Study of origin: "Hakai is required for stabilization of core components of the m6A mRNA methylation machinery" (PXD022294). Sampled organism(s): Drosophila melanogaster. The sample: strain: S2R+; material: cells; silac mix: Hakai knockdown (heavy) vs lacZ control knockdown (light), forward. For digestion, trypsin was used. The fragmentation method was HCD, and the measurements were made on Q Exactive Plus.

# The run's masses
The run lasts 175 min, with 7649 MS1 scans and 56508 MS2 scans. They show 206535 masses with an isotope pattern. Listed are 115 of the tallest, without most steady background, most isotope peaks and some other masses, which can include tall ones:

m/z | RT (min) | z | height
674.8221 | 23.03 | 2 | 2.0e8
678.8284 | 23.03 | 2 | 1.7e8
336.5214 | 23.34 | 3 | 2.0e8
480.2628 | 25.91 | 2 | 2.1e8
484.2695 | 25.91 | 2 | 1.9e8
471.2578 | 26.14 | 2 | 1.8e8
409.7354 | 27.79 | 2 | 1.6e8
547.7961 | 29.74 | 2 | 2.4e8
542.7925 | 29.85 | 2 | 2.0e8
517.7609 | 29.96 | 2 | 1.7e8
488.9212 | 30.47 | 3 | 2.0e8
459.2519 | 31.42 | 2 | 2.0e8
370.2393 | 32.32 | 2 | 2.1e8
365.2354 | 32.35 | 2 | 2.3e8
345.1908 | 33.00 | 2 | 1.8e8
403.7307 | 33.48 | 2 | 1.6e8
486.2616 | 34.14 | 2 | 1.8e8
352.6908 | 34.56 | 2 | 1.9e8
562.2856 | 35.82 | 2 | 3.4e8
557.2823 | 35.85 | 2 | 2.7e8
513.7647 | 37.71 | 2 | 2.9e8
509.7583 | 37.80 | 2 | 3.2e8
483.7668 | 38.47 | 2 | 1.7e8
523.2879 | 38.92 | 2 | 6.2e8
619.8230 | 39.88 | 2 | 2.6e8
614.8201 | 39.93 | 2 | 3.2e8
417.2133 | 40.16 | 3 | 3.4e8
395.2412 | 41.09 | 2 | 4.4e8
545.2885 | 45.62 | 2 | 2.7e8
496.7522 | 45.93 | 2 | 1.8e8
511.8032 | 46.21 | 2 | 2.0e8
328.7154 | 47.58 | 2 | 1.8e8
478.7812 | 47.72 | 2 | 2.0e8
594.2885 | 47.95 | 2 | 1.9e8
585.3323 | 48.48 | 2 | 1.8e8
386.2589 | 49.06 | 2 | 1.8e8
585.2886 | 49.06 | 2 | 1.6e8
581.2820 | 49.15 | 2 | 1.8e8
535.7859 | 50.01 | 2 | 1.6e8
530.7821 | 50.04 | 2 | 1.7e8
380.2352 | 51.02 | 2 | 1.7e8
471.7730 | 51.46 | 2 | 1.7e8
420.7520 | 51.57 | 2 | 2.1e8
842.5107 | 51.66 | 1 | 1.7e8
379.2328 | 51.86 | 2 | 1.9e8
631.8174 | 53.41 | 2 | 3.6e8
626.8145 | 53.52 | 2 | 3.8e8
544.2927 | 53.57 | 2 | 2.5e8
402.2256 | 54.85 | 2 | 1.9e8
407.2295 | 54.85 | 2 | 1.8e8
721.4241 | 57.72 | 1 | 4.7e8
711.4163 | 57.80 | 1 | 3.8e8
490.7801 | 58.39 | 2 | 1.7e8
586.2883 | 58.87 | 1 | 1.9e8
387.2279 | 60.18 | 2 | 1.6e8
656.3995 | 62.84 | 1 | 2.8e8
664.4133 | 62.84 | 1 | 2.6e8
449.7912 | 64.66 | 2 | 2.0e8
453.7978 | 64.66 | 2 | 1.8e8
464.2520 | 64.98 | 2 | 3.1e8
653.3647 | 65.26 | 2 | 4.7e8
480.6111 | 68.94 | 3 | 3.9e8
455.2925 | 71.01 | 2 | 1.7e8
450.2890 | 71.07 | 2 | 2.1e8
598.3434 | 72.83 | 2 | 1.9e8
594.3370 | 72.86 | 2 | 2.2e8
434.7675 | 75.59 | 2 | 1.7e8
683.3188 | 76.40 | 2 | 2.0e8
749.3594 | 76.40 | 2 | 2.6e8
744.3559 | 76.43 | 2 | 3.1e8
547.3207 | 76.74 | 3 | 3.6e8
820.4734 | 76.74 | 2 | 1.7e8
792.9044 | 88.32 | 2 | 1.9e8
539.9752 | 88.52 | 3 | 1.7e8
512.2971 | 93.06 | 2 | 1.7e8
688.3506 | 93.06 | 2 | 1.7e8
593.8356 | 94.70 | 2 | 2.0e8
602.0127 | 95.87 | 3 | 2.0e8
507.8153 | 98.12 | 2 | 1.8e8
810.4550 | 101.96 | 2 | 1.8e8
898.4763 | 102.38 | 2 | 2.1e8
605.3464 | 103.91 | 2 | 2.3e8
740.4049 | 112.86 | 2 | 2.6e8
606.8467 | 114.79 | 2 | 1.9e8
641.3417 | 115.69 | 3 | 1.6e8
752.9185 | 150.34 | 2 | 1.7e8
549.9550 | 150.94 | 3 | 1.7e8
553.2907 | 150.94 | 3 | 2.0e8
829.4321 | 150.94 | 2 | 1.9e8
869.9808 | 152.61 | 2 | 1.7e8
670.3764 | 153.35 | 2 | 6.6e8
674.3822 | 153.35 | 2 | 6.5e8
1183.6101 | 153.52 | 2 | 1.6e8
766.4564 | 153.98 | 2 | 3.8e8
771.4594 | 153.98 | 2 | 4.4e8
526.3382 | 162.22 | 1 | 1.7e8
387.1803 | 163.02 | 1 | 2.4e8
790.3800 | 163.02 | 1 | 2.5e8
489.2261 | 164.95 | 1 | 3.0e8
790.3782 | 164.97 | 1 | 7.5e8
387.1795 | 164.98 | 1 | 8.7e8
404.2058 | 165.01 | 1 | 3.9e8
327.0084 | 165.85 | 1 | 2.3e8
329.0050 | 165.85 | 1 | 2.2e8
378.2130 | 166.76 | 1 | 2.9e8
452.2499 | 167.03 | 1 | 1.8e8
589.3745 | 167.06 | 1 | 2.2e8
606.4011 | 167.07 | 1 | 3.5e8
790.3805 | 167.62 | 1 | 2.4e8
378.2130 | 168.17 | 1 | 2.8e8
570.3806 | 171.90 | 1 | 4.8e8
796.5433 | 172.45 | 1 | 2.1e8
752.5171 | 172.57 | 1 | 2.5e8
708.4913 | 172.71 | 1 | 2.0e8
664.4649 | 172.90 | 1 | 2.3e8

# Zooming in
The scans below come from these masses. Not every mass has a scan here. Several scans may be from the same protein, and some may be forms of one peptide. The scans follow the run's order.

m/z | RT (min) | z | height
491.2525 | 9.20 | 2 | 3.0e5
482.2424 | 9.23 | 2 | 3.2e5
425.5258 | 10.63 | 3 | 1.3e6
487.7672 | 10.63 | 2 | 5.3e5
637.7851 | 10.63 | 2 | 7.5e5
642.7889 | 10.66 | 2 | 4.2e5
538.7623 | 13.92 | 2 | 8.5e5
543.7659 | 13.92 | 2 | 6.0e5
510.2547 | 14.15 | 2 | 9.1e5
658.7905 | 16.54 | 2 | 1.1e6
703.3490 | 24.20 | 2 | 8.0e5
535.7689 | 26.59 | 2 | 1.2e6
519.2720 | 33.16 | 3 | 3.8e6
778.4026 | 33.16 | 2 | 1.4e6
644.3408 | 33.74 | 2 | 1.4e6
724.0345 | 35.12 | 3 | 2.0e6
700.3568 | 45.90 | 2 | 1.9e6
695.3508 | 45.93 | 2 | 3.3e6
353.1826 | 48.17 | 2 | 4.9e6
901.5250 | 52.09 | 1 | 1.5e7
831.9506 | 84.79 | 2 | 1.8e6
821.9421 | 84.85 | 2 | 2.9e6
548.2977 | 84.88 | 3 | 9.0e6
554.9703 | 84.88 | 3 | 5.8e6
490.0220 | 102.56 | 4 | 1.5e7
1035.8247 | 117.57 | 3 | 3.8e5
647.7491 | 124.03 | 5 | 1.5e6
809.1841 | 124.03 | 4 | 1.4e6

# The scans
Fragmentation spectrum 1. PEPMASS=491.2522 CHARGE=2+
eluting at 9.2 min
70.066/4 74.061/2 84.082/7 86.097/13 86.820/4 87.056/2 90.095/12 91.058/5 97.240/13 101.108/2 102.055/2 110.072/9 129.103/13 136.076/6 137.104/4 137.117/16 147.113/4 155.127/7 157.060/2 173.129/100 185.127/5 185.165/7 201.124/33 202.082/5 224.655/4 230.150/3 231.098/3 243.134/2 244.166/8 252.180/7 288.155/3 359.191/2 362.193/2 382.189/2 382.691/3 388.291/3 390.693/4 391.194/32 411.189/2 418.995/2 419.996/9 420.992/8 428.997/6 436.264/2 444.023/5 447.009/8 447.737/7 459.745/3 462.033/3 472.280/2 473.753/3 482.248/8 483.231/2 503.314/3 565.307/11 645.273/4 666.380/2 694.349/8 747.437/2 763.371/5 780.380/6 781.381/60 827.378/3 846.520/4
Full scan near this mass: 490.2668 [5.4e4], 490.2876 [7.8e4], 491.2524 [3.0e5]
Identified fragments: immonium L/I = 86.10, immonium E = 102.06, y1-H2O = 137.12, y1 = 155.13, a2 = 173.13, b2 = 201.12, b3 = 288.16, y6-H2O 2+ = 382.19, y6 2+ = 391.19, internal ER[Label:13C(6)15N(4)]D = 411.19, y3 = 436.26, y7 2+ = 447.74, p-H2O 2+ = 482.25, y4 = 565.31, y5 = 694.35, y6-H2O = 763.37, y6 = 781.38, b7 = 827.38
Interpretation: SLSEER[Label:13C(6)15N(4)]DK[Label:13C(6)15N(2)] (0.99)
From: Golgin-84 (Golgin84, Q8SZ63)

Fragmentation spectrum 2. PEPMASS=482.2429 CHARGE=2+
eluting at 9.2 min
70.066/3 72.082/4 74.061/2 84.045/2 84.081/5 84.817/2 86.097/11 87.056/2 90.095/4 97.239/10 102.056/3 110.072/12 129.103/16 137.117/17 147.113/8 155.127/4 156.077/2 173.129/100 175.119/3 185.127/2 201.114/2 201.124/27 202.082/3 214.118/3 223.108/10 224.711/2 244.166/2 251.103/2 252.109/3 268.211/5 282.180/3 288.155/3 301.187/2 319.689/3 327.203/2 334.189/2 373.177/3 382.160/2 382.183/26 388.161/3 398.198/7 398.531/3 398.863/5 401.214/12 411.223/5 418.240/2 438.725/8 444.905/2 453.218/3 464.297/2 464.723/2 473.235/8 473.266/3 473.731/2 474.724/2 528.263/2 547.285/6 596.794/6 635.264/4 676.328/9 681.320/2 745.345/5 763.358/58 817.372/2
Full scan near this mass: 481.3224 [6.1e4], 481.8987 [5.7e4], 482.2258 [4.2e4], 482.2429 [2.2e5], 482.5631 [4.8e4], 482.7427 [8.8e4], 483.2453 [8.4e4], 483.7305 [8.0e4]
Relative to scan 1, this peptide measures about 18.02 Da lighter. Shared peaks include that scan's b2 and b3. Shifted by that mass, divided by the ion's charge: scan 1's y3 to 418.24, y4 to 547.29, y5 to 676.33, y6 to 763.36, y6 2+ to 382.18.
Identified fragments: immonium E-H2O = 84.05, immonium K-NH3 = 84.08, immonium L/I = 86.10, immonium E = 102.06, y1-H2O = 129.10, y1 = 147.11, a2 = 173.13, b2 = 201.12, b3 = 288.16, y6-H2O 2+ = 373.18, y6 2+ = 382.18, y3-NH3 = 401.21, y3 = 418.24, y7 2+ = 438.73, p-H2O 2+ = 473.24, p-NH3 2+ = 473.73, y4 = 547.29, y5 = 676.33, y6-H2O = 745.35, y6 = 763.36, b7 = 817.37
Interpretation: SLSEERDK (0.95)
From: Golgin-84 (Golgin84, Q8SZ63)

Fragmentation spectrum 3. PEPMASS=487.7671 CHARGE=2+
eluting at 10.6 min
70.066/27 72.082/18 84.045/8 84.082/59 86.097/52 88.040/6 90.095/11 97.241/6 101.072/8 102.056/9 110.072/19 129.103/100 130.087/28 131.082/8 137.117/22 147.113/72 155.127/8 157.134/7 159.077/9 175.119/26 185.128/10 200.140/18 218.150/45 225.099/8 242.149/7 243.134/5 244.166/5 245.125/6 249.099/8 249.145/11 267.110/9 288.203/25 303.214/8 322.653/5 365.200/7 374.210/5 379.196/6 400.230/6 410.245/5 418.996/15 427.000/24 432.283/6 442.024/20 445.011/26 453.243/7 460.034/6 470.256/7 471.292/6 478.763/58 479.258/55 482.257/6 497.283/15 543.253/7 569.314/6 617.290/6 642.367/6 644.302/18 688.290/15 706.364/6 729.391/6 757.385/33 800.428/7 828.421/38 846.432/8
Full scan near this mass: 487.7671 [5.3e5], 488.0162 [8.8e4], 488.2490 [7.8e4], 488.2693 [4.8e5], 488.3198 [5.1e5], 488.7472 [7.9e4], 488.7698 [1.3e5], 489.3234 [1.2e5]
Identified fragments: immonium E-H2O = 84.05, immonium K-NH3 = 84.08, immonium L/I = 86.10, a1 = 101.07, immonium E = 102.06, y1-H2O = 129.10, y1-NH3 = 130.09, y1 = 147.11, y2-H2O = 200.14, y2 = 218.15, b5 2+ = 322.65, b6 2+ = 379.20, y4 = 432.28, p-H2O 2+ = 478.76, p-NH3 2+ = 479.26, b4 = 543.25, b5 = 644.30, a6 = 729.39, b6 = 757.39, a7 = 800.43, b7 = 828.42
Interpretation: QREETLAK (0.50)
From: Golgin-84 (Golgin84, Q8SZ63), if the peptide is right

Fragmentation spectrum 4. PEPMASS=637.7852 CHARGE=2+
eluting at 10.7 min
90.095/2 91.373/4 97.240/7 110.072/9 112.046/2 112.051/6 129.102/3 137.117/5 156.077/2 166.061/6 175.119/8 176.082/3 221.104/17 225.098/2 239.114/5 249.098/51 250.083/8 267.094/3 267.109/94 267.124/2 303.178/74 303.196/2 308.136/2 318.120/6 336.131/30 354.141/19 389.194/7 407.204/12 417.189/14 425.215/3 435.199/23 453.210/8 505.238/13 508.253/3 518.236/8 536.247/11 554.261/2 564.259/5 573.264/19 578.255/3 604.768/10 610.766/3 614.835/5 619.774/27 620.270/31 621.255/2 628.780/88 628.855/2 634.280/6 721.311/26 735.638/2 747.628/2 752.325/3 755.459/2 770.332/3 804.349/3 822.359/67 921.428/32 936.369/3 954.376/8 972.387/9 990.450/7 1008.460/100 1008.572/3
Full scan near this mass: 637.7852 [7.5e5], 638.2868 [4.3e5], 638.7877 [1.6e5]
Identified fragments: immonium H = 110.07, y1 = 175.12, internal HS = 225.10, a2 = 239.11, b2-H2O = 249.10, b2 = 267.11, y2 = 303.18, b3-H2O = 336.13, b3 = 354.14, a4 = 425.22, b4-H2O = 435.20, b4 = 453.21, y4 = 505.24, b5-H2O = 536.25, b5 = 554.26, y10-H2O 2+ = 564.26, y10 2+ = 573.26, p-H2O 2+ = 628.78, y5 = 634.28, y6 = 721.31, b7-H2O = 752.33, b7 = 770.33, y7-H2O = 804.35, y7 = 822.36, y8 = 921.43, b9-H2O = 954.38, b9 = 972.39, y9-H2O = 990.45, y9 = 1008.46
Interpretation: EHSVTSESDQR (0.99)
From: Golgin-84 (Golgin84, Q8SZ63)

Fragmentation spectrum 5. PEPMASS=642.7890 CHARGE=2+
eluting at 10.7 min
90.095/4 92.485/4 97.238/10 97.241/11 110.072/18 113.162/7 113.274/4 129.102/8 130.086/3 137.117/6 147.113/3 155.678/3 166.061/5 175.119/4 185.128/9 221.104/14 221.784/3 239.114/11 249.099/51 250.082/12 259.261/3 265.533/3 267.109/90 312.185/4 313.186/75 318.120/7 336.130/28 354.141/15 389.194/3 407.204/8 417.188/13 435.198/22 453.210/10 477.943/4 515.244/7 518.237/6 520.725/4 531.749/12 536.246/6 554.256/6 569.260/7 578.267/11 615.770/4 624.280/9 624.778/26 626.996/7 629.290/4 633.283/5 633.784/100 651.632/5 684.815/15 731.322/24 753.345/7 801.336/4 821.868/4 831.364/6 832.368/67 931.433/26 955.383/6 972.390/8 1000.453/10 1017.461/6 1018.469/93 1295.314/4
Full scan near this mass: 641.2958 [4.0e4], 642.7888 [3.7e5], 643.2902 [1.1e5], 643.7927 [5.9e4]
Relative to scan 4, the neutral mass is about 10.01 Da heavier. The peaks in common include that scan's b2, b3, b4, b5 and b9. Shifted by that mass: that scan's y1 to 185.13, y2 to 313.19, y4 to 515.24, y6 to 731.32, y7 to 832.37.
Identified fragments: immonium H = 110.07, y1 = 185.13, a2 = 239.11, b2-H2O = 249.10, b2 = 267.11, y2 = 313.19, b3-H2O = 336.13, b3 = 354.14, b4-H2O = 435.20, b4 = 453.21, y4 = 515.24, b5-H2O = 536.25, b5 = 554.26, y10-H2O 2+ = 569.26, y10 2+ = 578.27, p-H2O 2+ = 633.78, y6 = 731.32, y7 = 832.37, y8 = 931.43, b9 = 972.39, y9-H2O = 1000.45, y9 = 1018.47
Interpretation: EHSVTSESDQR[Label:13C(6)15N(4)] (0.99)
From: Golgin-84 (Golgin84, Q8SZ63)

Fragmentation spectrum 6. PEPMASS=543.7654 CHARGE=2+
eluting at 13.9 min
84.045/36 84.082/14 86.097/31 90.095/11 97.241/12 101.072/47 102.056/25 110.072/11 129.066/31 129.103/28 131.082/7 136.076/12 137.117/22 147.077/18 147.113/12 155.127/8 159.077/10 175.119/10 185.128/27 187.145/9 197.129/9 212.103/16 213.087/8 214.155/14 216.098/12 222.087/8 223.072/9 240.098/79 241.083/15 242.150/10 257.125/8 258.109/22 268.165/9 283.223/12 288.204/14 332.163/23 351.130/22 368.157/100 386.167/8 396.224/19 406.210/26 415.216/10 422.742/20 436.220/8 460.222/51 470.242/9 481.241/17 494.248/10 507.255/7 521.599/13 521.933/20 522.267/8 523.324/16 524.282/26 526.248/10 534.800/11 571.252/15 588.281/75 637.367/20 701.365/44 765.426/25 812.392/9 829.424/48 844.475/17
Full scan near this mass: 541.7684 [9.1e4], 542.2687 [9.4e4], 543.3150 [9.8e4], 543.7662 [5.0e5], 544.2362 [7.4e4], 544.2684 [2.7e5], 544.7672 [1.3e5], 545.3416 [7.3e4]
Identified fragments: immonium E-H2O = 84.05, immonium L/I = 86.10, immonium Q = 101.07, a1 = 102.06, y1 = 185.13, internal QL-CO = 214.16, b2-H2O = 240.10, b2-NH3 = 241.08, internal QL = 242.15, internal QQ = 257.13, b2 = 258.11, y2-CH4SO = 268.17, y2 = 332.16, b3-H2O = 368.16, b3 = 386.17, y3-CH4SO = 396.22, y6 2+ = 415.22, y3 = 460.22, b4-H2O = 481.24, y4-CH4SO = 524.28, y4-NH3 = 571.25, y4 = 588.28, y5-CH4SO = 637.37, y5 = 701.37, y6-CH4SO = 765.43, y6-NH3 = 812.39, y6 = 829.42
Interpretation: EQQLQQM[Oxidation]R[Label:13C(6)15N(4)] (0.99)
From: Golgin-84 (Golgin84, Q8SZ63)

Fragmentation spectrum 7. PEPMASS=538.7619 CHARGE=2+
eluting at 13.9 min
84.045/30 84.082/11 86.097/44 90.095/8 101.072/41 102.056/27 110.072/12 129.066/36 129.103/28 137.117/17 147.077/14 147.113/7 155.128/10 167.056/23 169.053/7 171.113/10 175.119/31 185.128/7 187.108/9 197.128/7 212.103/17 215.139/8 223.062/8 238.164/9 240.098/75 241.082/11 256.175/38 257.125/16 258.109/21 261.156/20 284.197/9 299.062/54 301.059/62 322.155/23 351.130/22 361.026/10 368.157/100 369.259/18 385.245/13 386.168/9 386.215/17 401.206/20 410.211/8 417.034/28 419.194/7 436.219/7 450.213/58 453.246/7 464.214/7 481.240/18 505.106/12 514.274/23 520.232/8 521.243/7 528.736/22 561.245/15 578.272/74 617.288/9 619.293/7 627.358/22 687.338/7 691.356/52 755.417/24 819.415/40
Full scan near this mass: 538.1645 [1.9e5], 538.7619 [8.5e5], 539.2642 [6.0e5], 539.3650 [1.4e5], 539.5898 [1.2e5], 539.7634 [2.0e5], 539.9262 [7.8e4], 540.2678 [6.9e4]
Against scan 6, the neutral mass is about 10.01 Da lighter. The peaks in common include scan 6's b2 and b3. Moved by the same mass: that scan's y1 to 175.12, y2 to 322.16, y3 to 450.21, y4 to 578.27, y5 to 691.36.
Identified fragments: immonium E-H2O = 84.05, immonium L/I = 86.10, immonium Q = 101.07, a1 = 102.06, y1 = 175.12, b2-H2O = 240.10, b2-NH3 = 241.08, internal QQ = 257.13, b2 = 258.11, y2 = 322.16, b3-H2O = 368.16, b3 = 386.17, y3-CH4SO = 386.22, y6 2+ = 410.21, y3 = 450.21, b4-H2O = 481.24, y4-CH4SO = 514.27, y4-NH3 = 561.25, y4 = 578.27, y5-CH4SO = 627.36, y5 = 691.36, y6-CH4SO = 755.42, y6 = 819.42
Interpretation: EQQLQQM[Oxidation]R (0.99)
From: Golgin-84 (Golgin84, Q8SZ63)

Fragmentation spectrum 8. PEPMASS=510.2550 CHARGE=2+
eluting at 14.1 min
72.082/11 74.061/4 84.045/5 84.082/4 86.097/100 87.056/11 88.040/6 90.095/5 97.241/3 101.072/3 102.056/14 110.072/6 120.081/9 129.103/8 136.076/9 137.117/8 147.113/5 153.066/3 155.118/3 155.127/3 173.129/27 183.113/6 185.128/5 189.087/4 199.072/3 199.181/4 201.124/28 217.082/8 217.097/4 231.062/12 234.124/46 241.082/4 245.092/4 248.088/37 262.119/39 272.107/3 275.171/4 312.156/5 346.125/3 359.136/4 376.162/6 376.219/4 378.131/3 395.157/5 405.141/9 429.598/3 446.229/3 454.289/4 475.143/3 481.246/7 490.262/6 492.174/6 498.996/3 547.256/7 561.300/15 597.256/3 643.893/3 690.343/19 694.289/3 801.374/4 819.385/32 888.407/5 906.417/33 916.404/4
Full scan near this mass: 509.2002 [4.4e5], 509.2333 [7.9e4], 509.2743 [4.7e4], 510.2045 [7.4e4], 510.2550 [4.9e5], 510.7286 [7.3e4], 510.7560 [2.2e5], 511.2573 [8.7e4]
Identified fragments: immonium T = 74.06, immonium E-H2O = 84.05, immonium K-NH3 = 84.08, immonium L/I = 86.10, immonium N = 87.06, immonium E = 102.06, y1-H2O = 129.10, y1 = 147.11, a2 = 173.13, b2-H2O = 183.11, internal SE-CO = 189.09, internal SE-H2O = 199.07, b2 = 201.12, internal SE = 217.08, y3 = 275.17, b3-H2O = 312.16, internal SEE = 346.13, y4 = 376.22, y5 = 490.26, y6 = 561.30, y7 = 690.34, y8-H2O = 801.37, y8 = 819.39, y9-H2O = 888.41, y9 = 906.42
Interpretation: LSEEANTGAK (0.99)
From: Golgin-84 (Golgin84, Q8SZ63)

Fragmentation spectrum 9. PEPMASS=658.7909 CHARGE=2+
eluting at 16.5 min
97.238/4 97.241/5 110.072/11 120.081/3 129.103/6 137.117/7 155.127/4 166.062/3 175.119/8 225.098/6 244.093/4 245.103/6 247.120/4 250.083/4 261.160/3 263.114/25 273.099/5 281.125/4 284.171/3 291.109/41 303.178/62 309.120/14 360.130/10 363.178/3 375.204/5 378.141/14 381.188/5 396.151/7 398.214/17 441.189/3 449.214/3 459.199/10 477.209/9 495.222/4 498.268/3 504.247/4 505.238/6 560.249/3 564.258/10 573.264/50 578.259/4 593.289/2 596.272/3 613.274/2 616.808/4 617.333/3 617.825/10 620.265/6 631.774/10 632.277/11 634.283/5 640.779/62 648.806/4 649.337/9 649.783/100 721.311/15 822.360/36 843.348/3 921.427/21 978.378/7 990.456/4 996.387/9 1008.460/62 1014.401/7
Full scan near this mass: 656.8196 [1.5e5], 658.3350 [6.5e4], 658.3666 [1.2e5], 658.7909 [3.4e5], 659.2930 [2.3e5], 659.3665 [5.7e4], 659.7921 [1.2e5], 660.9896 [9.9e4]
Against scan 4, the neutral mass is about 42.01 Da heavier. The peaks in common include that scan's y2, y4, y5, y6, y7, y8, y9 and y10 2+. Shifted by that mass: scan 4's b2 to 309.12, b3 to 396.15, b4 to 495.22, b5 to 596.27, b9 to 1014.40.
Identified fragments: immonium H = 110.07, y1 = 175.12, internal HS = 225.10, internal DQ = 244.09, a2 = 281.13, b2-H2O = 291.11, y2 = 303.18, b2 = 309.12, b3-H2O = 378.14, b3 = 396.15, b8-H2O 2+ = 441.19, b4-H2O = 477.21, b4 = 495.22, y4 = 505.24, y10-H2O 2+ = 564.26, y10 2+ = 573.26, b5-H2O = 578.26, b5 = 596.27, y5 = 634.28, p-H2O 2+ = 649.78, y6 = 721.31, y7 = 822.36, y8 = 921.43, y9-H2O = 990.46, b9-H2O = 996.39, y9 = 1008.46, b9 = 1014.40
Interpretation: [Acetyl]-EHSVTSESDQR (0.65)
From: Golgin-84 (Golgin84, Q8SZ63), if the peptide is right

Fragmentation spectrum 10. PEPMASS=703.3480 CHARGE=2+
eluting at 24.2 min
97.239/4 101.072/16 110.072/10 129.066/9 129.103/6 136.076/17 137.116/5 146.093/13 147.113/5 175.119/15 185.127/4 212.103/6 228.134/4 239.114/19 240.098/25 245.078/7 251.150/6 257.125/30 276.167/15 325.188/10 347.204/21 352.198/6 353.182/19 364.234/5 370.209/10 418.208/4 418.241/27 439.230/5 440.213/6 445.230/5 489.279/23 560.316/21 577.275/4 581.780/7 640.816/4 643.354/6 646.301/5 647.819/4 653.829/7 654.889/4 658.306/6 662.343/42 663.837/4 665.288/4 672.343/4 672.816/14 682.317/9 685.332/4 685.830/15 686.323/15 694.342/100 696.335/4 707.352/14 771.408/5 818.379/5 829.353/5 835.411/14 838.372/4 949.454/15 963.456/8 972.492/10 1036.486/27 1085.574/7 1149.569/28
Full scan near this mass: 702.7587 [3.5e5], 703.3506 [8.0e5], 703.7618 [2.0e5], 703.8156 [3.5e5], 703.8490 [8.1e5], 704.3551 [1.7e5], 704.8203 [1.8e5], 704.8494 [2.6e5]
Identified fragments: a1 = 101.07, y1 = 175.12, b2-H2O = 239.11, b2-NH3 = 240.10, b2 = 257.13, y2 = 276.17, y3 = 347.20, b3-H2O = 352.20, b3-NH3 = 353.18, b3 = 370.21, y8 2+ = 418.21, y4 = 418.24, b4-H2O = 439.23, b4-NH3 = 440.21, y5 = 489.28, y6 = 560.32, y7-CH4SO = 643.35, b6-NH3 = 682.32, p-H2O 2+ = 694.34, y7 = 707.35, y8-CH4SO = 771.41, y8-NH3 = 818.38, b7-NH3 = 829.35, y8 = 835.41, y9 = 949.45, y10-CH4SO = 972.49, y10 = 1036.49, y11-CH4SO = 1085.57, y11 = 1149.57
Interpretation: QQLSNQM[Oxidation]AAAATR (0.99)
From: Golgin-84 (Golgin84, Q8SZ63)

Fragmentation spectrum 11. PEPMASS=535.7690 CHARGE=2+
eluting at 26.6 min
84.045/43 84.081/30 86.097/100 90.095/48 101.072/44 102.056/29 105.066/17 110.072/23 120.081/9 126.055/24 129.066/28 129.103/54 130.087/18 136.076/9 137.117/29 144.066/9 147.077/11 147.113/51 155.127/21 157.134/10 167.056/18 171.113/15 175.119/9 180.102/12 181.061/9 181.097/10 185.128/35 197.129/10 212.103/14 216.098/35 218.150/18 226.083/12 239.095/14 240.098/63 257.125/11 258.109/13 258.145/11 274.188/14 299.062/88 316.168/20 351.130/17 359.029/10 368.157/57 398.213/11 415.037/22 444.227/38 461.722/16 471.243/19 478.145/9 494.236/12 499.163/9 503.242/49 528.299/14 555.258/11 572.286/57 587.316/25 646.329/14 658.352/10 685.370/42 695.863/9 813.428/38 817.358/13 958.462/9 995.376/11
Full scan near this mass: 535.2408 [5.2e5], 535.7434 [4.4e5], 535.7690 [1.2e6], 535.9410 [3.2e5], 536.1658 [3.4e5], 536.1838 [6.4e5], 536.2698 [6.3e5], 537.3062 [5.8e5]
Against scan 6, this peptide measures about 15.99 Da lighter. Recurring here: scan 6's b2 and y1. Shifted by that mass: scan 6's y2 to 316.17, y3 to 444.23, y4 to 572.29, y5 to 685.37, y6 to 813.43.
Identified fragments: immonium E-H2O = 84.05, immonium L/I = 86.10, immonium Q = 101.07, a1 = 102.06, y1 = 185.13, b2-H2O = 240.10, b2 = 258.11, y2 = 316.17, b3-H2O = 368.16, y3 = 444.23, y7 2+ = 471.24, y4-NH3 = 555.26, y4 = 572.29, y5 = 685.37, y6 = 813.43
Interpretation: EQQLQQMR[Label:13C(6)15N(4)] (0.99)
From: Golgin-84 (Golgin84, Q8SZ63)

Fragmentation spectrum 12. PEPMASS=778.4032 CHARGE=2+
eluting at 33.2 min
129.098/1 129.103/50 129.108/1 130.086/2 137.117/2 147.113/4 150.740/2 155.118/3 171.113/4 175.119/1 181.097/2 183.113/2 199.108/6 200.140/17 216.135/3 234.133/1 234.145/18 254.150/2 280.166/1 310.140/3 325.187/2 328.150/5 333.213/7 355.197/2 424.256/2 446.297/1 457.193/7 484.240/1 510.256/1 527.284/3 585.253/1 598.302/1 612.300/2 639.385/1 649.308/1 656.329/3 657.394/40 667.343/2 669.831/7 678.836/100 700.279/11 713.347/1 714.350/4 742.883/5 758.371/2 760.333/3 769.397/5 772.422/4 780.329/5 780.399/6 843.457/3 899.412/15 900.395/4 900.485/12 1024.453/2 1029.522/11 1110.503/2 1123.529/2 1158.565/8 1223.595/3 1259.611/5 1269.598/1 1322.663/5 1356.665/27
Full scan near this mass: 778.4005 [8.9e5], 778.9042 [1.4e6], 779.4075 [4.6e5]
Identified fragments: y1-H2O = 129.10, y1-NH3 = 130.09, y1 = 147.11, internal PT-CO = 171.11, internal PT-H2O = 181.10, b2-NH3 = 183.11, internal PT = 199.11, b2 = 200.14, y2-H2O = 216.14, y2 = 234.15, b3-NH3 = 280.17, internal PTE-H2O = 310.14, internal PNL = 325.19, internal PTE = 328.15, y3 = 333.21, internal PNLV = 424.26, y4 = 446.30, internal PTEE = 457.19, b5-NH3 = 510.26, b5 = 527.28, internal PTEEGA = 585.25, b12 2+ = 612.30, y6-H2O = 639.39, b6 = 656.33, y6 = 657.39, y13-H2O 2+ = 669.83, y13 2+ = 678.84, b7 = 713.35, y14 2+ = 742.88, p-H2O 2+ = 769.40, y7 = 772.42, y8 = 843.46, b9 = 899.41, y9 = 900.49, y10 = 1029.52, b11 = 1110.50, y11 = 1158.57, b12 = 1223.60, y12 = 1259.61, b13 = 1322.66, y13 = 1356.67
Interpretation: AKPTEEGADPNLVSK (0.99)
From: Golgin-84 (Golgin84, Q8SZ63)

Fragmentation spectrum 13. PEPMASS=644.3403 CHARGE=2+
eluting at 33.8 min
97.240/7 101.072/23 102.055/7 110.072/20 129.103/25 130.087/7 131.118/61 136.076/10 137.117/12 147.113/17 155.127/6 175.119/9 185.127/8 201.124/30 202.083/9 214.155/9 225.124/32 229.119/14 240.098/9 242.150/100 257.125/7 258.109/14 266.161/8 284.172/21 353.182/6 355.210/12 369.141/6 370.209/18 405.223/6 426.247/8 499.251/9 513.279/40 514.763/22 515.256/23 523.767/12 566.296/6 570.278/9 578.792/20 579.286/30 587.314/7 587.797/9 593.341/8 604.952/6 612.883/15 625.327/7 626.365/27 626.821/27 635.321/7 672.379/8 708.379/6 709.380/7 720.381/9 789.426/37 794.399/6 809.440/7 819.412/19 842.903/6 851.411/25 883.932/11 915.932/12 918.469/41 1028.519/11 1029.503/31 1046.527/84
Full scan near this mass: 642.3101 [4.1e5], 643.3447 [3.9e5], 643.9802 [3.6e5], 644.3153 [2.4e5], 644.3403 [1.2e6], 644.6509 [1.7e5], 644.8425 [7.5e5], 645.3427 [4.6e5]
Identified fragments: immonium Q = 101.07, immonium E = 102.06, immonium H = 110.07, y1-H2O = 129.10, y1-NH3 = 130.09, immonium Y = 136.08, y1 = 147.11, internal IS = 201.12, a2 = 214.16, b2-NH3 = 225.12, internal QE-H2O = 240.10, b2 = 242.15, internal QQ = 257.13, internal QE = 258.11, y2-H2O = 266.16, y2 = 284.17, b3-NH3 = 353.18, y3 = 355.21, b3 = 370.21, y4 = 426.25, b4 = 499.25, y5 = 513.28, y9-H2O 2+ = 514.76, y9-NH3 2+ = 515.26, y9 2+ = 523.77, y10-H2O 2+ = 578.79, y10-NH3 2+ = 579.29, y10 2+ = 587.80, y6 = 626.37, y7 = 789.43, y8 = 918.47, y9-H2O = 1028.52, y9-NH3 = 1029.50, y9 = 1046.53
Interpretation: LQQEYISAAHK (0.99)
From: Golgin-84 (Golgin84, Q8SZ63)

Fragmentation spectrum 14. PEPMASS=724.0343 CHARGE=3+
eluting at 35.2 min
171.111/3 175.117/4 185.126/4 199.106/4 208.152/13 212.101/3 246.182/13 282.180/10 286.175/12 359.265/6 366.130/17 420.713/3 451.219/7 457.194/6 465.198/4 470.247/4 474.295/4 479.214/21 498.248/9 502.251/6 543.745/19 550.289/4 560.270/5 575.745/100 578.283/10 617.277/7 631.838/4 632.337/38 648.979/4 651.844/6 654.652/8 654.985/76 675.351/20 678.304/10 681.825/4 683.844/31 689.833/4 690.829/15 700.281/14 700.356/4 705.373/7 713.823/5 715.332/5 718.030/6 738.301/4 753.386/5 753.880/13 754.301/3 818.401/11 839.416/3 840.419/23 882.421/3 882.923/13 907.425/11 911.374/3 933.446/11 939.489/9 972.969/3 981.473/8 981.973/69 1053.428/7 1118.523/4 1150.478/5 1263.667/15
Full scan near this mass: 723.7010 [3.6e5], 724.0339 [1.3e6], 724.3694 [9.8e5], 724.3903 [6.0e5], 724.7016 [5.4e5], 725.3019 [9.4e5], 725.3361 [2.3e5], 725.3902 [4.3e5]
Identified fragments: y1 = 185.13, y3-H2O 2+ = 199.11, b2 = 208.15, y2 = 286.18, y7 2+ = 420.71, internal PTEE = 457.19, y8 2+ = 470.25, y4 = 502.25, y5 = 617.28, y11 2+ = 632.34, y18 3+ = 654.99, b14-H2O 2+ = 700.36, p-H2O 3+ = 718.03, y6 = 753.39, y14 2+ = 753.88, y15 2+ = 818.40, y7 = 840.42, y16 2+ = 882.92, b9 = 907.43, y17 2+ = 933.45, y8 = 939.49, y18-H2O 2+ = 972.97, y18 2+ = 981.97, b11 = 1118.52, y11 = 1263.67
Interpretation: AK[Label:13C(6)15N(2)]PTEEGADPNLVSK[Label:13C(6)15N(2)]DSETR[Label:13C(6)15N(4)] (0.99)
From: Golgin-84 (Golgin84, Q8SZ63)

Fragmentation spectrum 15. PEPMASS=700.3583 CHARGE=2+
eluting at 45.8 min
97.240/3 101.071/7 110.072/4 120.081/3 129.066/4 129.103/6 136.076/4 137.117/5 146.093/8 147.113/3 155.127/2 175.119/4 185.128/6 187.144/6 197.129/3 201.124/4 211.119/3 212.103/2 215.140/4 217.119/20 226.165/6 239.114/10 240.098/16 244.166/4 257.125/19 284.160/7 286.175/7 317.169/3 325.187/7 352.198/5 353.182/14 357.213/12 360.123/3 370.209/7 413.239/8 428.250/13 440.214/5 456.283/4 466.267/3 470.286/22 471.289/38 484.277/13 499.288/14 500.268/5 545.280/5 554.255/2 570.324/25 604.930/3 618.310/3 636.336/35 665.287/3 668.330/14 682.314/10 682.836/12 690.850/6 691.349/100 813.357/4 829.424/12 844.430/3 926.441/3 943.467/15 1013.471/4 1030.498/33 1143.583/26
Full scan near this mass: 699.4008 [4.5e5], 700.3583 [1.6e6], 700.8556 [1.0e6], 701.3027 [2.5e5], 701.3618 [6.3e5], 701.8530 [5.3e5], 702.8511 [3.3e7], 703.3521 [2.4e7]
Against scan 10, the neutral mass is about 5.98 Da lighter. Shared peaks include scan 10's b2 and b3. Shifted by that mass: scan 10's y8 to 829.42, y9 to 943.47, y10 to 1030.50, y11 to 1143.58.
Identified fragments: a1 = 101.07, y1 = 185.13, internal LS = 201.12, b2-H2O = 239.11, b2-NH3 = 240.10, b2 = 257.13, y2 = 286.18, b3-H2O = 352.20, b3-NH3 = 353.18, y3 = 357.21, b3 = 370.21, y4 = 428.25, b4-NH3 = 440.21, y5 = 499.29, b5-NH3 = 554.26, y6 = 570.32, b6-NH3 = 682.31, p-H2O 2+ = 691.35, b7-NH3 = 813.36, y8 = 829.42, y9-NH3 = 926.44, y9 = 943.47, y10-NH3 = 1013.47, y10 = 1030.50, y11 = 1143.58
Interpretation: QQLSNQMAAAATR[Label:13C(6)15N(4)] (0.99)
From: Golgin-84 (Golgin84, Q8SZ63)

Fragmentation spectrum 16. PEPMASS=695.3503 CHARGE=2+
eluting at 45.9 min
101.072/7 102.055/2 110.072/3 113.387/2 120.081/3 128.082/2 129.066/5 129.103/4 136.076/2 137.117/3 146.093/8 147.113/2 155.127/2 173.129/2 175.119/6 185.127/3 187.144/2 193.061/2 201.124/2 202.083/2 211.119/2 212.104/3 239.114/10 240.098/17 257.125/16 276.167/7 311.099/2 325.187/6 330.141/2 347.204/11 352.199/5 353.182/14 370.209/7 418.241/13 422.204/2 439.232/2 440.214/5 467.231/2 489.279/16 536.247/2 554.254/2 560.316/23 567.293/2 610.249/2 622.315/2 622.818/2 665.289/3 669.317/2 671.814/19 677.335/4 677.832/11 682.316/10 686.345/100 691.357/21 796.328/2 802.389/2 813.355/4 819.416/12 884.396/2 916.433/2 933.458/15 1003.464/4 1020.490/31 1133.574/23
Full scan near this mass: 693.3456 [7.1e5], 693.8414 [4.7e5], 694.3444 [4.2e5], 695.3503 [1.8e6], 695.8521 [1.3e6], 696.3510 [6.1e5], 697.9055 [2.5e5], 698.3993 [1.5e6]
Compared with scan 15, this peptide measures about 10.02 Da lighter. Recurring here: scan 15's b2 and b3. Moved by the same mass: scan 15's y2 to 276.17, y3 to 347.20, y4 to 418.24, y5 to 489.28, y6 to 560.32.
Identified fragments: a1 = 101.07, internal LS-CO = 173.13, y1 = 175.12, internal LS = 201.12, internal SN = 202.08, b2-H2O = 239.11, b2-NH3 = 240.10, b2 = 257.13, y2 = 276.17, internal SNQ = 330.14, y3 = 347.20, b3-H2O = 352.20, b3-NH3 = 353.18, b3 = 370.21, y4 = 418.24, b4-H2O = 439.23, b4-NH3 = 440.21, y9 2+ = 467.23, y5 = 489.28, b5-NH3 = 554.25, y6 = 560.32, y11 2+ = 567.29, y12-H2O 2+ = 622.32, y12-H2O 2+ 13C = 622.82, b6-NH3 = 682.32, p-H2O 2+ = 686.35, y7 = 691.36, y8-NH3 = 802.39, b7-NH3 = 813.36, y8 = 819.42, b8-NH3 = 884.40, y9-NH3 = 916.43, y9 = 933.46, y10-NH3 = 1003.46, y10 = 1020.49, y11 = 1133.57
Interpretation: QQLSNQMAAAATR (0.99)
From: Golgin-84 (Golgin84, Q8SZ63)

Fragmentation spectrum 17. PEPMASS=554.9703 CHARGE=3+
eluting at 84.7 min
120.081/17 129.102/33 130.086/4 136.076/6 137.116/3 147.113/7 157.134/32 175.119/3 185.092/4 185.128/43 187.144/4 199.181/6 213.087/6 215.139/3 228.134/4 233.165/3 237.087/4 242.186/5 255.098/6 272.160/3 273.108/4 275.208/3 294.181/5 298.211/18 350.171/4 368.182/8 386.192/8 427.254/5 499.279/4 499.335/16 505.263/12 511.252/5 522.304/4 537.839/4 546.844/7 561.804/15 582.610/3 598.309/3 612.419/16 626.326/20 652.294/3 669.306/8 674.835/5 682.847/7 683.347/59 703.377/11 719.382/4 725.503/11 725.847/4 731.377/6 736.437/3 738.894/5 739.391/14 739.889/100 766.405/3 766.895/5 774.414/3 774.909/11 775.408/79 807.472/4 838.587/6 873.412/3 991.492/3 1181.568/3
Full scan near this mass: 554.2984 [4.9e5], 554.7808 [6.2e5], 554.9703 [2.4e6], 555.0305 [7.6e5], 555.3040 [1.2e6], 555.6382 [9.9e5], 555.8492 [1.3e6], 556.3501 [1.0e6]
Identified fragments: a2 = 157.13, b2 = 185.13, internal IT-CO = 187.14, internal IT = 215.14, internal LN = 228.13, b3 = 298.21, y3 = 427.25, y8 2+ = 505.26, y9 2+ = 561.80, y10 2+ = 626.33, b12-NH3 2+ = 674.84, b12 2+ = 683.35, b13-NH3 2+ = 731.38, b13 2+ = 739.89, y13-H2O 2+ = 766.41, y13-NH3 2+ = 766.90, y13 2+ = 775.41
Interpretation: IALNEITAER[Label:13C(6)15N(4)]DELR[Label:13C(6)15N(4)] (0.99)
From: Golgin-84 (Golgin84, Q8SZ63)

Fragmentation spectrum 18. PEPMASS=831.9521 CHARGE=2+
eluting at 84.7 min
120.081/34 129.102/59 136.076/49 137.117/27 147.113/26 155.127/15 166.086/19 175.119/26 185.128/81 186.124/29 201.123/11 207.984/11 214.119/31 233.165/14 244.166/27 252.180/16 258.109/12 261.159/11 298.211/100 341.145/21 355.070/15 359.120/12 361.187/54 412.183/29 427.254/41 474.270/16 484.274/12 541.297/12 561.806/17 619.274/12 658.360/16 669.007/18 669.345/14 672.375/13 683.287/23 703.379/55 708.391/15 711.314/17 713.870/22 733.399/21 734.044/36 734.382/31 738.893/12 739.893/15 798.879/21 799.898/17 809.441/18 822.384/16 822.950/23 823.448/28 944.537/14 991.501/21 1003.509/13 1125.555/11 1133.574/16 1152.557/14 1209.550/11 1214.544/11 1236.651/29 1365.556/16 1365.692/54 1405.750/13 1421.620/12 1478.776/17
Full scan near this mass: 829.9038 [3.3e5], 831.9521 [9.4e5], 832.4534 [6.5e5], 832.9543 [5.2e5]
Same neutral mass as scan 17, in a different charge state and at about the same time. Recurring here: that scan's b2, b3, b13 2+, y3 and y9 2+.
Identified fragments: b2 = 185.13, b3 = 298.21, y3 = 427.25, b5 = 541.30, y9 2+ = 561.81, y5 = 708.39, b13 2+ = 739.89, b8-NH3 = 809.44, p-H2O 2+ = 822.95, p-NH3 2+ = 823.45, y8-H2O = 991.50, b11 = 1236.65, b12 = 1365.69, b13 = 1478.78
Interpretation: IALNEITAER[Label:13C(6)15N(4)]DELR[Label:13C(6)15N(4)] (0.99)
From: Golgin-84 (Golgin84, Q8SZ63)

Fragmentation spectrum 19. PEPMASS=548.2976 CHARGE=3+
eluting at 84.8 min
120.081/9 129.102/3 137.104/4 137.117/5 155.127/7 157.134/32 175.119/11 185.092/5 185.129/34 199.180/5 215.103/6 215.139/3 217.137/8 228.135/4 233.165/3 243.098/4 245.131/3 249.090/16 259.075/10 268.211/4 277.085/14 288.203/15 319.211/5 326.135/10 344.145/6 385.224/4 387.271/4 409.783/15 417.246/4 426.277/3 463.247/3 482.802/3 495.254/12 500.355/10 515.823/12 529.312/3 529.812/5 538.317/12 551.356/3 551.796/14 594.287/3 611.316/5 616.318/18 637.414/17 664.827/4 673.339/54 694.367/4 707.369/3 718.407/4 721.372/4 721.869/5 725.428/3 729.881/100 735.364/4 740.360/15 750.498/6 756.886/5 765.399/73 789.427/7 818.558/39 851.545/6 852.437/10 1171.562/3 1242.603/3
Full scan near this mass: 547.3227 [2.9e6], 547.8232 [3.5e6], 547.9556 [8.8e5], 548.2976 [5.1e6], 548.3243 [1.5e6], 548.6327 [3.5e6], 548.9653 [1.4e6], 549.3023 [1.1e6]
Relative to scan 17, this peptide measures about 20.02 Da lighter. The peaks in common include scan 17's b2. Shifted by that mass, divided by the ion's charge: that scan's y8 2+ to 495.25, y9 2+ to 551.80, y10 2+ to 616.32, y13 2+ to 765.40.
Identified fragments: a2 = 157.13, y1 = 175.12, b2 = 185.13, internal IT = 215.14, internal LN = 228.14, y2 = 288.20, y3 = 417.25, y8 2+ = 495.25, y9 2+ = 551.80, y10 2+ = 616.32, y11-NH3 2+ = 664.83, y11 2+ = 673.34, y12-NH3 2+ = 721.37, y12-NH3 2+ 13C = 721.87, y12 2+ = 729.88, y13-NH3 2+ = 756.89, y13 2+ = 765.40
Interpretation: IALNEITAERDELR (0.99)
From: Golgin-84 (Golgin84, Q8SZ63)

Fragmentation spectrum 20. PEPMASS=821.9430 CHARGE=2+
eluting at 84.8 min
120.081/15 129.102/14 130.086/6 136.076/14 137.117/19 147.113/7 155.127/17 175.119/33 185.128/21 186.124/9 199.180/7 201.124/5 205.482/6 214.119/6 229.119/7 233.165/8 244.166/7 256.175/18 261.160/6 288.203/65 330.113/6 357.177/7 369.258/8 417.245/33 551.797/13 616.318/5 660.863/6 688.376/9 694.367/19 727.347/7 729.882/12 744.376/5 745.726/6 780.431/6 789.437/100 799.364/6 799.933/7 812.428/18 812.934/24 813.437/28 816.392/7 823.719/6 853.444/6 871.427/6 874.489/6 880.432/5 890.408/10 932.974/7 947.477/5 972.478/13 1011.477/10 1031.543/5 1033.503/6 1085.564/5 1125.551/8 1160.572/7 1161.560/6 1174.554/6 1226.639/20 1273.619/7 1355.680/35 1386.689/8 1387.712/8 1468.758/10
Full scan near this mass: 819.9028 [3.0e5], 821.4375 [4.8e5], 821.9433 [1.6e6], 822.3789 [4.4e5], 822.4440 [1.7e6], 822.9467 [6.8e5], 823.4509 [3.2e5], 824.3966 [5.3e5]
The same neutral mass as scan 19, in a different charge state and at about the same time. Recurring here: scan 19's b2, y1, y2, y3, y9 2+, y10 2+ and y12 2+.
Identified fragments: y1 = 175.12, b2 = 185.13, y2 = 288.20, internal LNE = 357.18, y3 = 417.25, y9 2+ = 551.80, y10 2+ = 616.32, y5 = 688.38, y12 2+ = 729.88, p-H2O 2+ = 812.93, p-H2O 2+ 13C = 813.44, y7-NH3 = 871.43, y8-NH3 = 972.48, y9-NH3 = 1085.56, b11 = 1226.64, b12 = 1355.68, b13 = 1468.76
Interpretation: IALNEITAERDELR (0.99)
From: Golgin-84 (Golgin84, Q8SZ63)

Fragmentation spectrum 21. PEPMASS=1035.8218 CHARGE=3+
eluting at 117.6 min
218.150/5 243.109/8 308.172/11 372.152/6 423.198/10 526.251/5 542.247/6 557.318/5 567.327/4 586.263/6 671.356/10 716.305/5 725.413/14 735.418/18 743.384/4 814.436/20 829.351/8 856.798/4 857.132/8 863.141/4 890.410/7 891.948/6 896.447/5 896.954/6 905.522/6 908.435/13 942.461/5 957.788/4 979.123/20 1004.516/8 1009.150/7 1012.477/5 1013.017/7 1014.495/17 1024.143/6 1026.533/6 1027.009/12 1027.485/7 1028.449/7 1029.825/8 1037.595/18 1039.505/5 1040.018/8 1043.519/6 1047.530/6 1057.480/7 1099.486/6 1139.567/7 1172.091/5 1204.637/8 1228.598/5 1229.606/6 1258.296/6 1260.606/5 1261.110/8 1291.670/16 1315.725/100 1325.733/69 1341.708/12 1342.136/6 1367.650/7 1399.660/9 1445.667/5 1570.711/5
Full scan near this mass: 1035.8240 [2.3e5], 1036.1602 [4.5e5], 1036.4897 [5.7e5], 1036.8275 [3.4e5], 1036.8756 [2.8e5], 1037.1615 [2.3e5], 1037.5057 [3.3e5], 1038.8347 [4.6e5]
Identified fragments: y2 = 218.15, b3 = 308.17, b4 = 423.20, b5 = 586.26, y12 2+ = 671.36, b13 2+ = 716.31, b7 = 829.35, y26 3+ = 979.12, y9 = 1004.52, p-CH4SO 3+ = 1014.50, b9 = 1028.45, p-H2O 3+ = 1029.83, y19 2+ = 1039.51, b10 = 1099.49, y11 = 1204.64, y23 2+ = 1260.61, y23 2+ 13C = 1261.11, y12 = 1341.71, y24 2+ = 1342.14, y25-CH4SO 2+ = 1367.65, y25 2+ = 1399.66
Interpretation: AVHDYNEAQAANM[Oxidation]AYVHSISELETNLAK (0.90)
From: Golgin-84 (Golgin84, Q8SZ63)

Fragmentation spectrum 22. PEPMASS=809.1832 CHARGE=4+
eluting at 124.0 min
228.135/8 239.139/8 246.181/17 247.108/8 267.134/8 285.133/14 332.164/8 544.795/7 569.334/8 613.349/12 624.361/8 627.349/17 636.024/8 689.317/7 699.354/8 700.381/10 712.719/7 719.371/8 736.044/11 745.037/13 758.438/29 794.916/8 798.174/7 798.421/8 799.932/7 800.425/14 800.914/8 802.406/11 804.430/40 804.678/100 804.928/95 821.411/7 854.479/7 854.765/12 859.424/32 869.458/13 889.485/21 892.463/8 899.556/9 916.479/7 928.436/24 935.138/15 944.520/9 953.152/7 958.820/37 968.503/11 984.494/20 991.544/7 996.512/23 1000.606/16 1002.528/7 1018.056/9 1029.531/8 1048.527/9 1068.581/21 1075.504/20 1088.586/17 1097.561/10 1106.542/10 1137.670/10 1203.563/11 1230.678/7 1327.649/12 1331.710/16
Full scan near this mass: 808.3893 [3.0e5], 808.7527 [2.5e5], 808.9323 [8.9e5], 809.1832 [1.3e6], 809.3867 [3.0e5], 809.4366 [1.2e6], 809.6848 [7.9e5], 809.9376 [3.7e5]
Identified fragments: internal LN = 228.14, y2 = 246.18, y10 2+ = 569.33, y11-H2O 2+ = 624.36, b5 = 627.35, y16 3+ = 636.02, b17 3+ = 699.35, y18 3+ = 712.72, b12-H2O 2+ = 719.37, b18 3+ = 745.04, y13 2+ = 758.44, p-H2O 4+ = 804.43, p-NH3 4+ = 804.68, p-NH3 4+ 13C = 804.93, b20 3+ = 821.41, b7 = 854.48, b14 2+ = 859.42, y22 3+ = 869.46, y15 2+ = 889.49, y8 = 899.56, b23 3+ = 935.14, y16-H2O 2+ = 944.52, b24 3+ = 958.82, b16 2+ = 984.49, b25 3+ = 996.51, y9 = 1000.61, y17 2+ = 1018.06, b26 3+ = 1029.53, b17 2+ = 1048.53, y18 2+ = 1068.58, b9 = 1097.56, y10 = 1137.67, b11 = 1327.65
Interpretation: LRLEDLNNETEKFDLHQHTQVLEALVK picked at isotope +1 (0.99)
From: Golgin-84 (Golgin84, Q8SZ63)

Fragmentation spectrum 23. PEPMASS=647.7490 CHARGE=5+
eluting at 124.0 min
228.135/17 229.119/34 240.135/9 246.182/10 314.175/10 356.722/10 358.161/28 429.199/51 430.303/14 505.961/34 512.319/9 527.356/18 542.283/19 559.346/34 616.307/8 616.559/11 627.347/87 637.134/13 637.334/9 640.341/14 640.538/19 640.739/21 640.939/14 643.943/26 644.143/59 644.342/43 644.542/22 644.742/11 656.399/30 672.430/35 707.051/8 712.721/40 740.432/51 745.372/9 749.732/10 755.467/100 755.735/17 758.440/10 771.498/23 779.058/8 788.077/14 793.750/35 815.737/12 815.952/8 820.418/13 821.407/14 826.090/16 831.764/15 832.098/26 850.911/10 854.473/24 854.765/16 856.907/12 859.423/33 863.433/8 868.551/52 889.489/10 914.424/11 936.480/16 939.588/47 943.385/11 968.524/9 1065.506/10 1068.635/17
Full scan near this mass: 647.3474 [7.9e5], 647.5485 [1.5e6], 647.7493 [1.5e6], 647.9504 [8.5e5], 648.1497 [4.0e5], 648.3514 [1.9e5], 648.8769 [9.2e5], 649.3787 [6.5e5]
Identified fragments: y2 = 246.18, b5 2+ = 314.18, internal LED = 358.16, y4 = 430.30, y13 3+ = 505.96, b4 = 512.32, y5 = 559.35, b5 = 627.35, p-NH3 5+ = 643.94, p-NH3 5+ 13C = 644.14, p-NH3 5+ 13C2 = 644.34, p-NH3 5+ 13C3 = 644.54, y6 = 672.43, y18 3+ = 712.72, b6 = 740.43, y19 3+ = 755.74, y13 2+ = 758.44, y7 = 771.50, y20 3+ = 793.75, y14 2+ = 815.95, b20 3+ = 821.41, y21 3+ = 831.76, y21 3+ 13C = 832.10, b14-NH3 2+ = 850.91, b7 = 854.47, b14 2+ = 859.42, y15 2+ = 889.49, b8 = 968.52
Interpretation: LRLEDLNNETEKFDLHQHTQVLEALVK picked at isotope +2 (0.99)
From: Golgin-84 (Golgin84, Q8SZ63)

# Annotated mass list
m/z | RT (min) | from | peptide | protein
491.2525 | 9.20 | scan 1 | SLSEER[Label:13C(6)15N(4)]DK[Label:13C(6)15N(2)] | Golgin84
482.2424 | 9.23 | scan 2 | SLSEERDK | Golgin84
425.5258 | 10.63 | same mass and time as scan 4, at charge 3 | EHSVTSESDQR | Golgin84
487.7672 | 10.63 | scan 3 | QREETLAK (uncertain) | Golgin84, if the peptide is right
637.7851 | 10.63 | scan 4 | EHSVTSESDQR | Golgin84
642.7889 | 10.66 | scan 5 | EHSVTSESDQR[Label:13C(6)15N(4)] | Golgin84
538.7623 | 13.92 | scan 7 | EQQLQQM[Oxidation]R | Golgin84
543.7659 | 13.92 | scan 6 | EQQLQQM[Oxidation]R[Label:13C(6)15N(4)] | Golgin84
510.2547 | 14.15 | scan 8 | LSEEANTGAK | Golgin84
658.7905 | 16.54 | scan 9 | [Acetyl]-EHSVTSESDQR (uncertain) | Golgin84, if the peptide is right
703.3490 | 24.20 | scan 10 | QQLSNQM[Oxidation]AAAATR | Golgin84
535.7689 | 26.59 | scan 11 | EQQLQQMR[Label:13C(6)15N(4)] | Golgin84
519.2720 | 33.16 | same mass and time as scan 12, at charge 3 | AKPTEEGADPNLVSK | Golgin84
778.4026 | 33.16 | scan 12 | AKPTEEGADPNLVSK | Golgin84
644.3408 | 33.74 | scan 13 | LQQEYISAAHK | Golgin84
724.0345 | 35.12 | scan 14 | AK[Label:13C(6)15N(2)]PTEEGADPNLVSK[Label:13C(6)15N(2)]DSETR[Label:13C(6)15N(4)] | Golgin84
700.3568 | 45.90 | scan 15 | QQLSNQMAAAATR[Label:13C(6)15N(4)] | Golgin84
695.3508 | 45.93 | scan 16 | QQLSNQMAAAATR | Golgin84
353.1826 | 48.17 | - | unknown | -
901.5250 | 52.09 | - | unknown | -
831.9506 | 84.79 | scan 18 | IALNEITAER[Label:13C(6)15N(4)]DELR[Label:13C(6)15N(4)] | Golgin84
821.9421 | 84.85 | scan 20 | IALNEITAERDELR | Golgin84
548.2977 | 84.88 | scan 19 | IALNEITAERDELR | Golgin84
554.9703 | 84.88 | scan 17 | IALNEITAER[Label:13C(6)15N(4)]DELR[Label:13C(6)15N(4)] | Golgin84
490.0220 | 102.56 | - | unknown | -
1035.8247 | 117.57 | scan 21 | AVHDYNEAQAANM[Oxidation]AYVHSISELETNLAK | Golgin84
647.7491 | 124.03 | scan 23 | LRLEDLNNETEKFDLHQHTQVLEALVK picked at isotope +2 | Golgin84
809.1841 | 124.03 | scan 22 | LRLEDLNNETEKFDLHQHTQVLEALVK picked at isotope +1 | Golgin84

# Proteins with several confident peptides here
- Scans 1, 2, 4, 5, 6, 7, 8, 10, 11, 12, 13, 14, 15, 16, 17, 18, 19, 20, 21, 22 and 23: 11 peptides of Golgin-84 (Golgin84, Q8SZ63). These scans cover residues 116-203, 241-260, 320-330, 341-353, 358-365 and 368-377 of its 516 residues. Scans 3 and 9 may belong here too.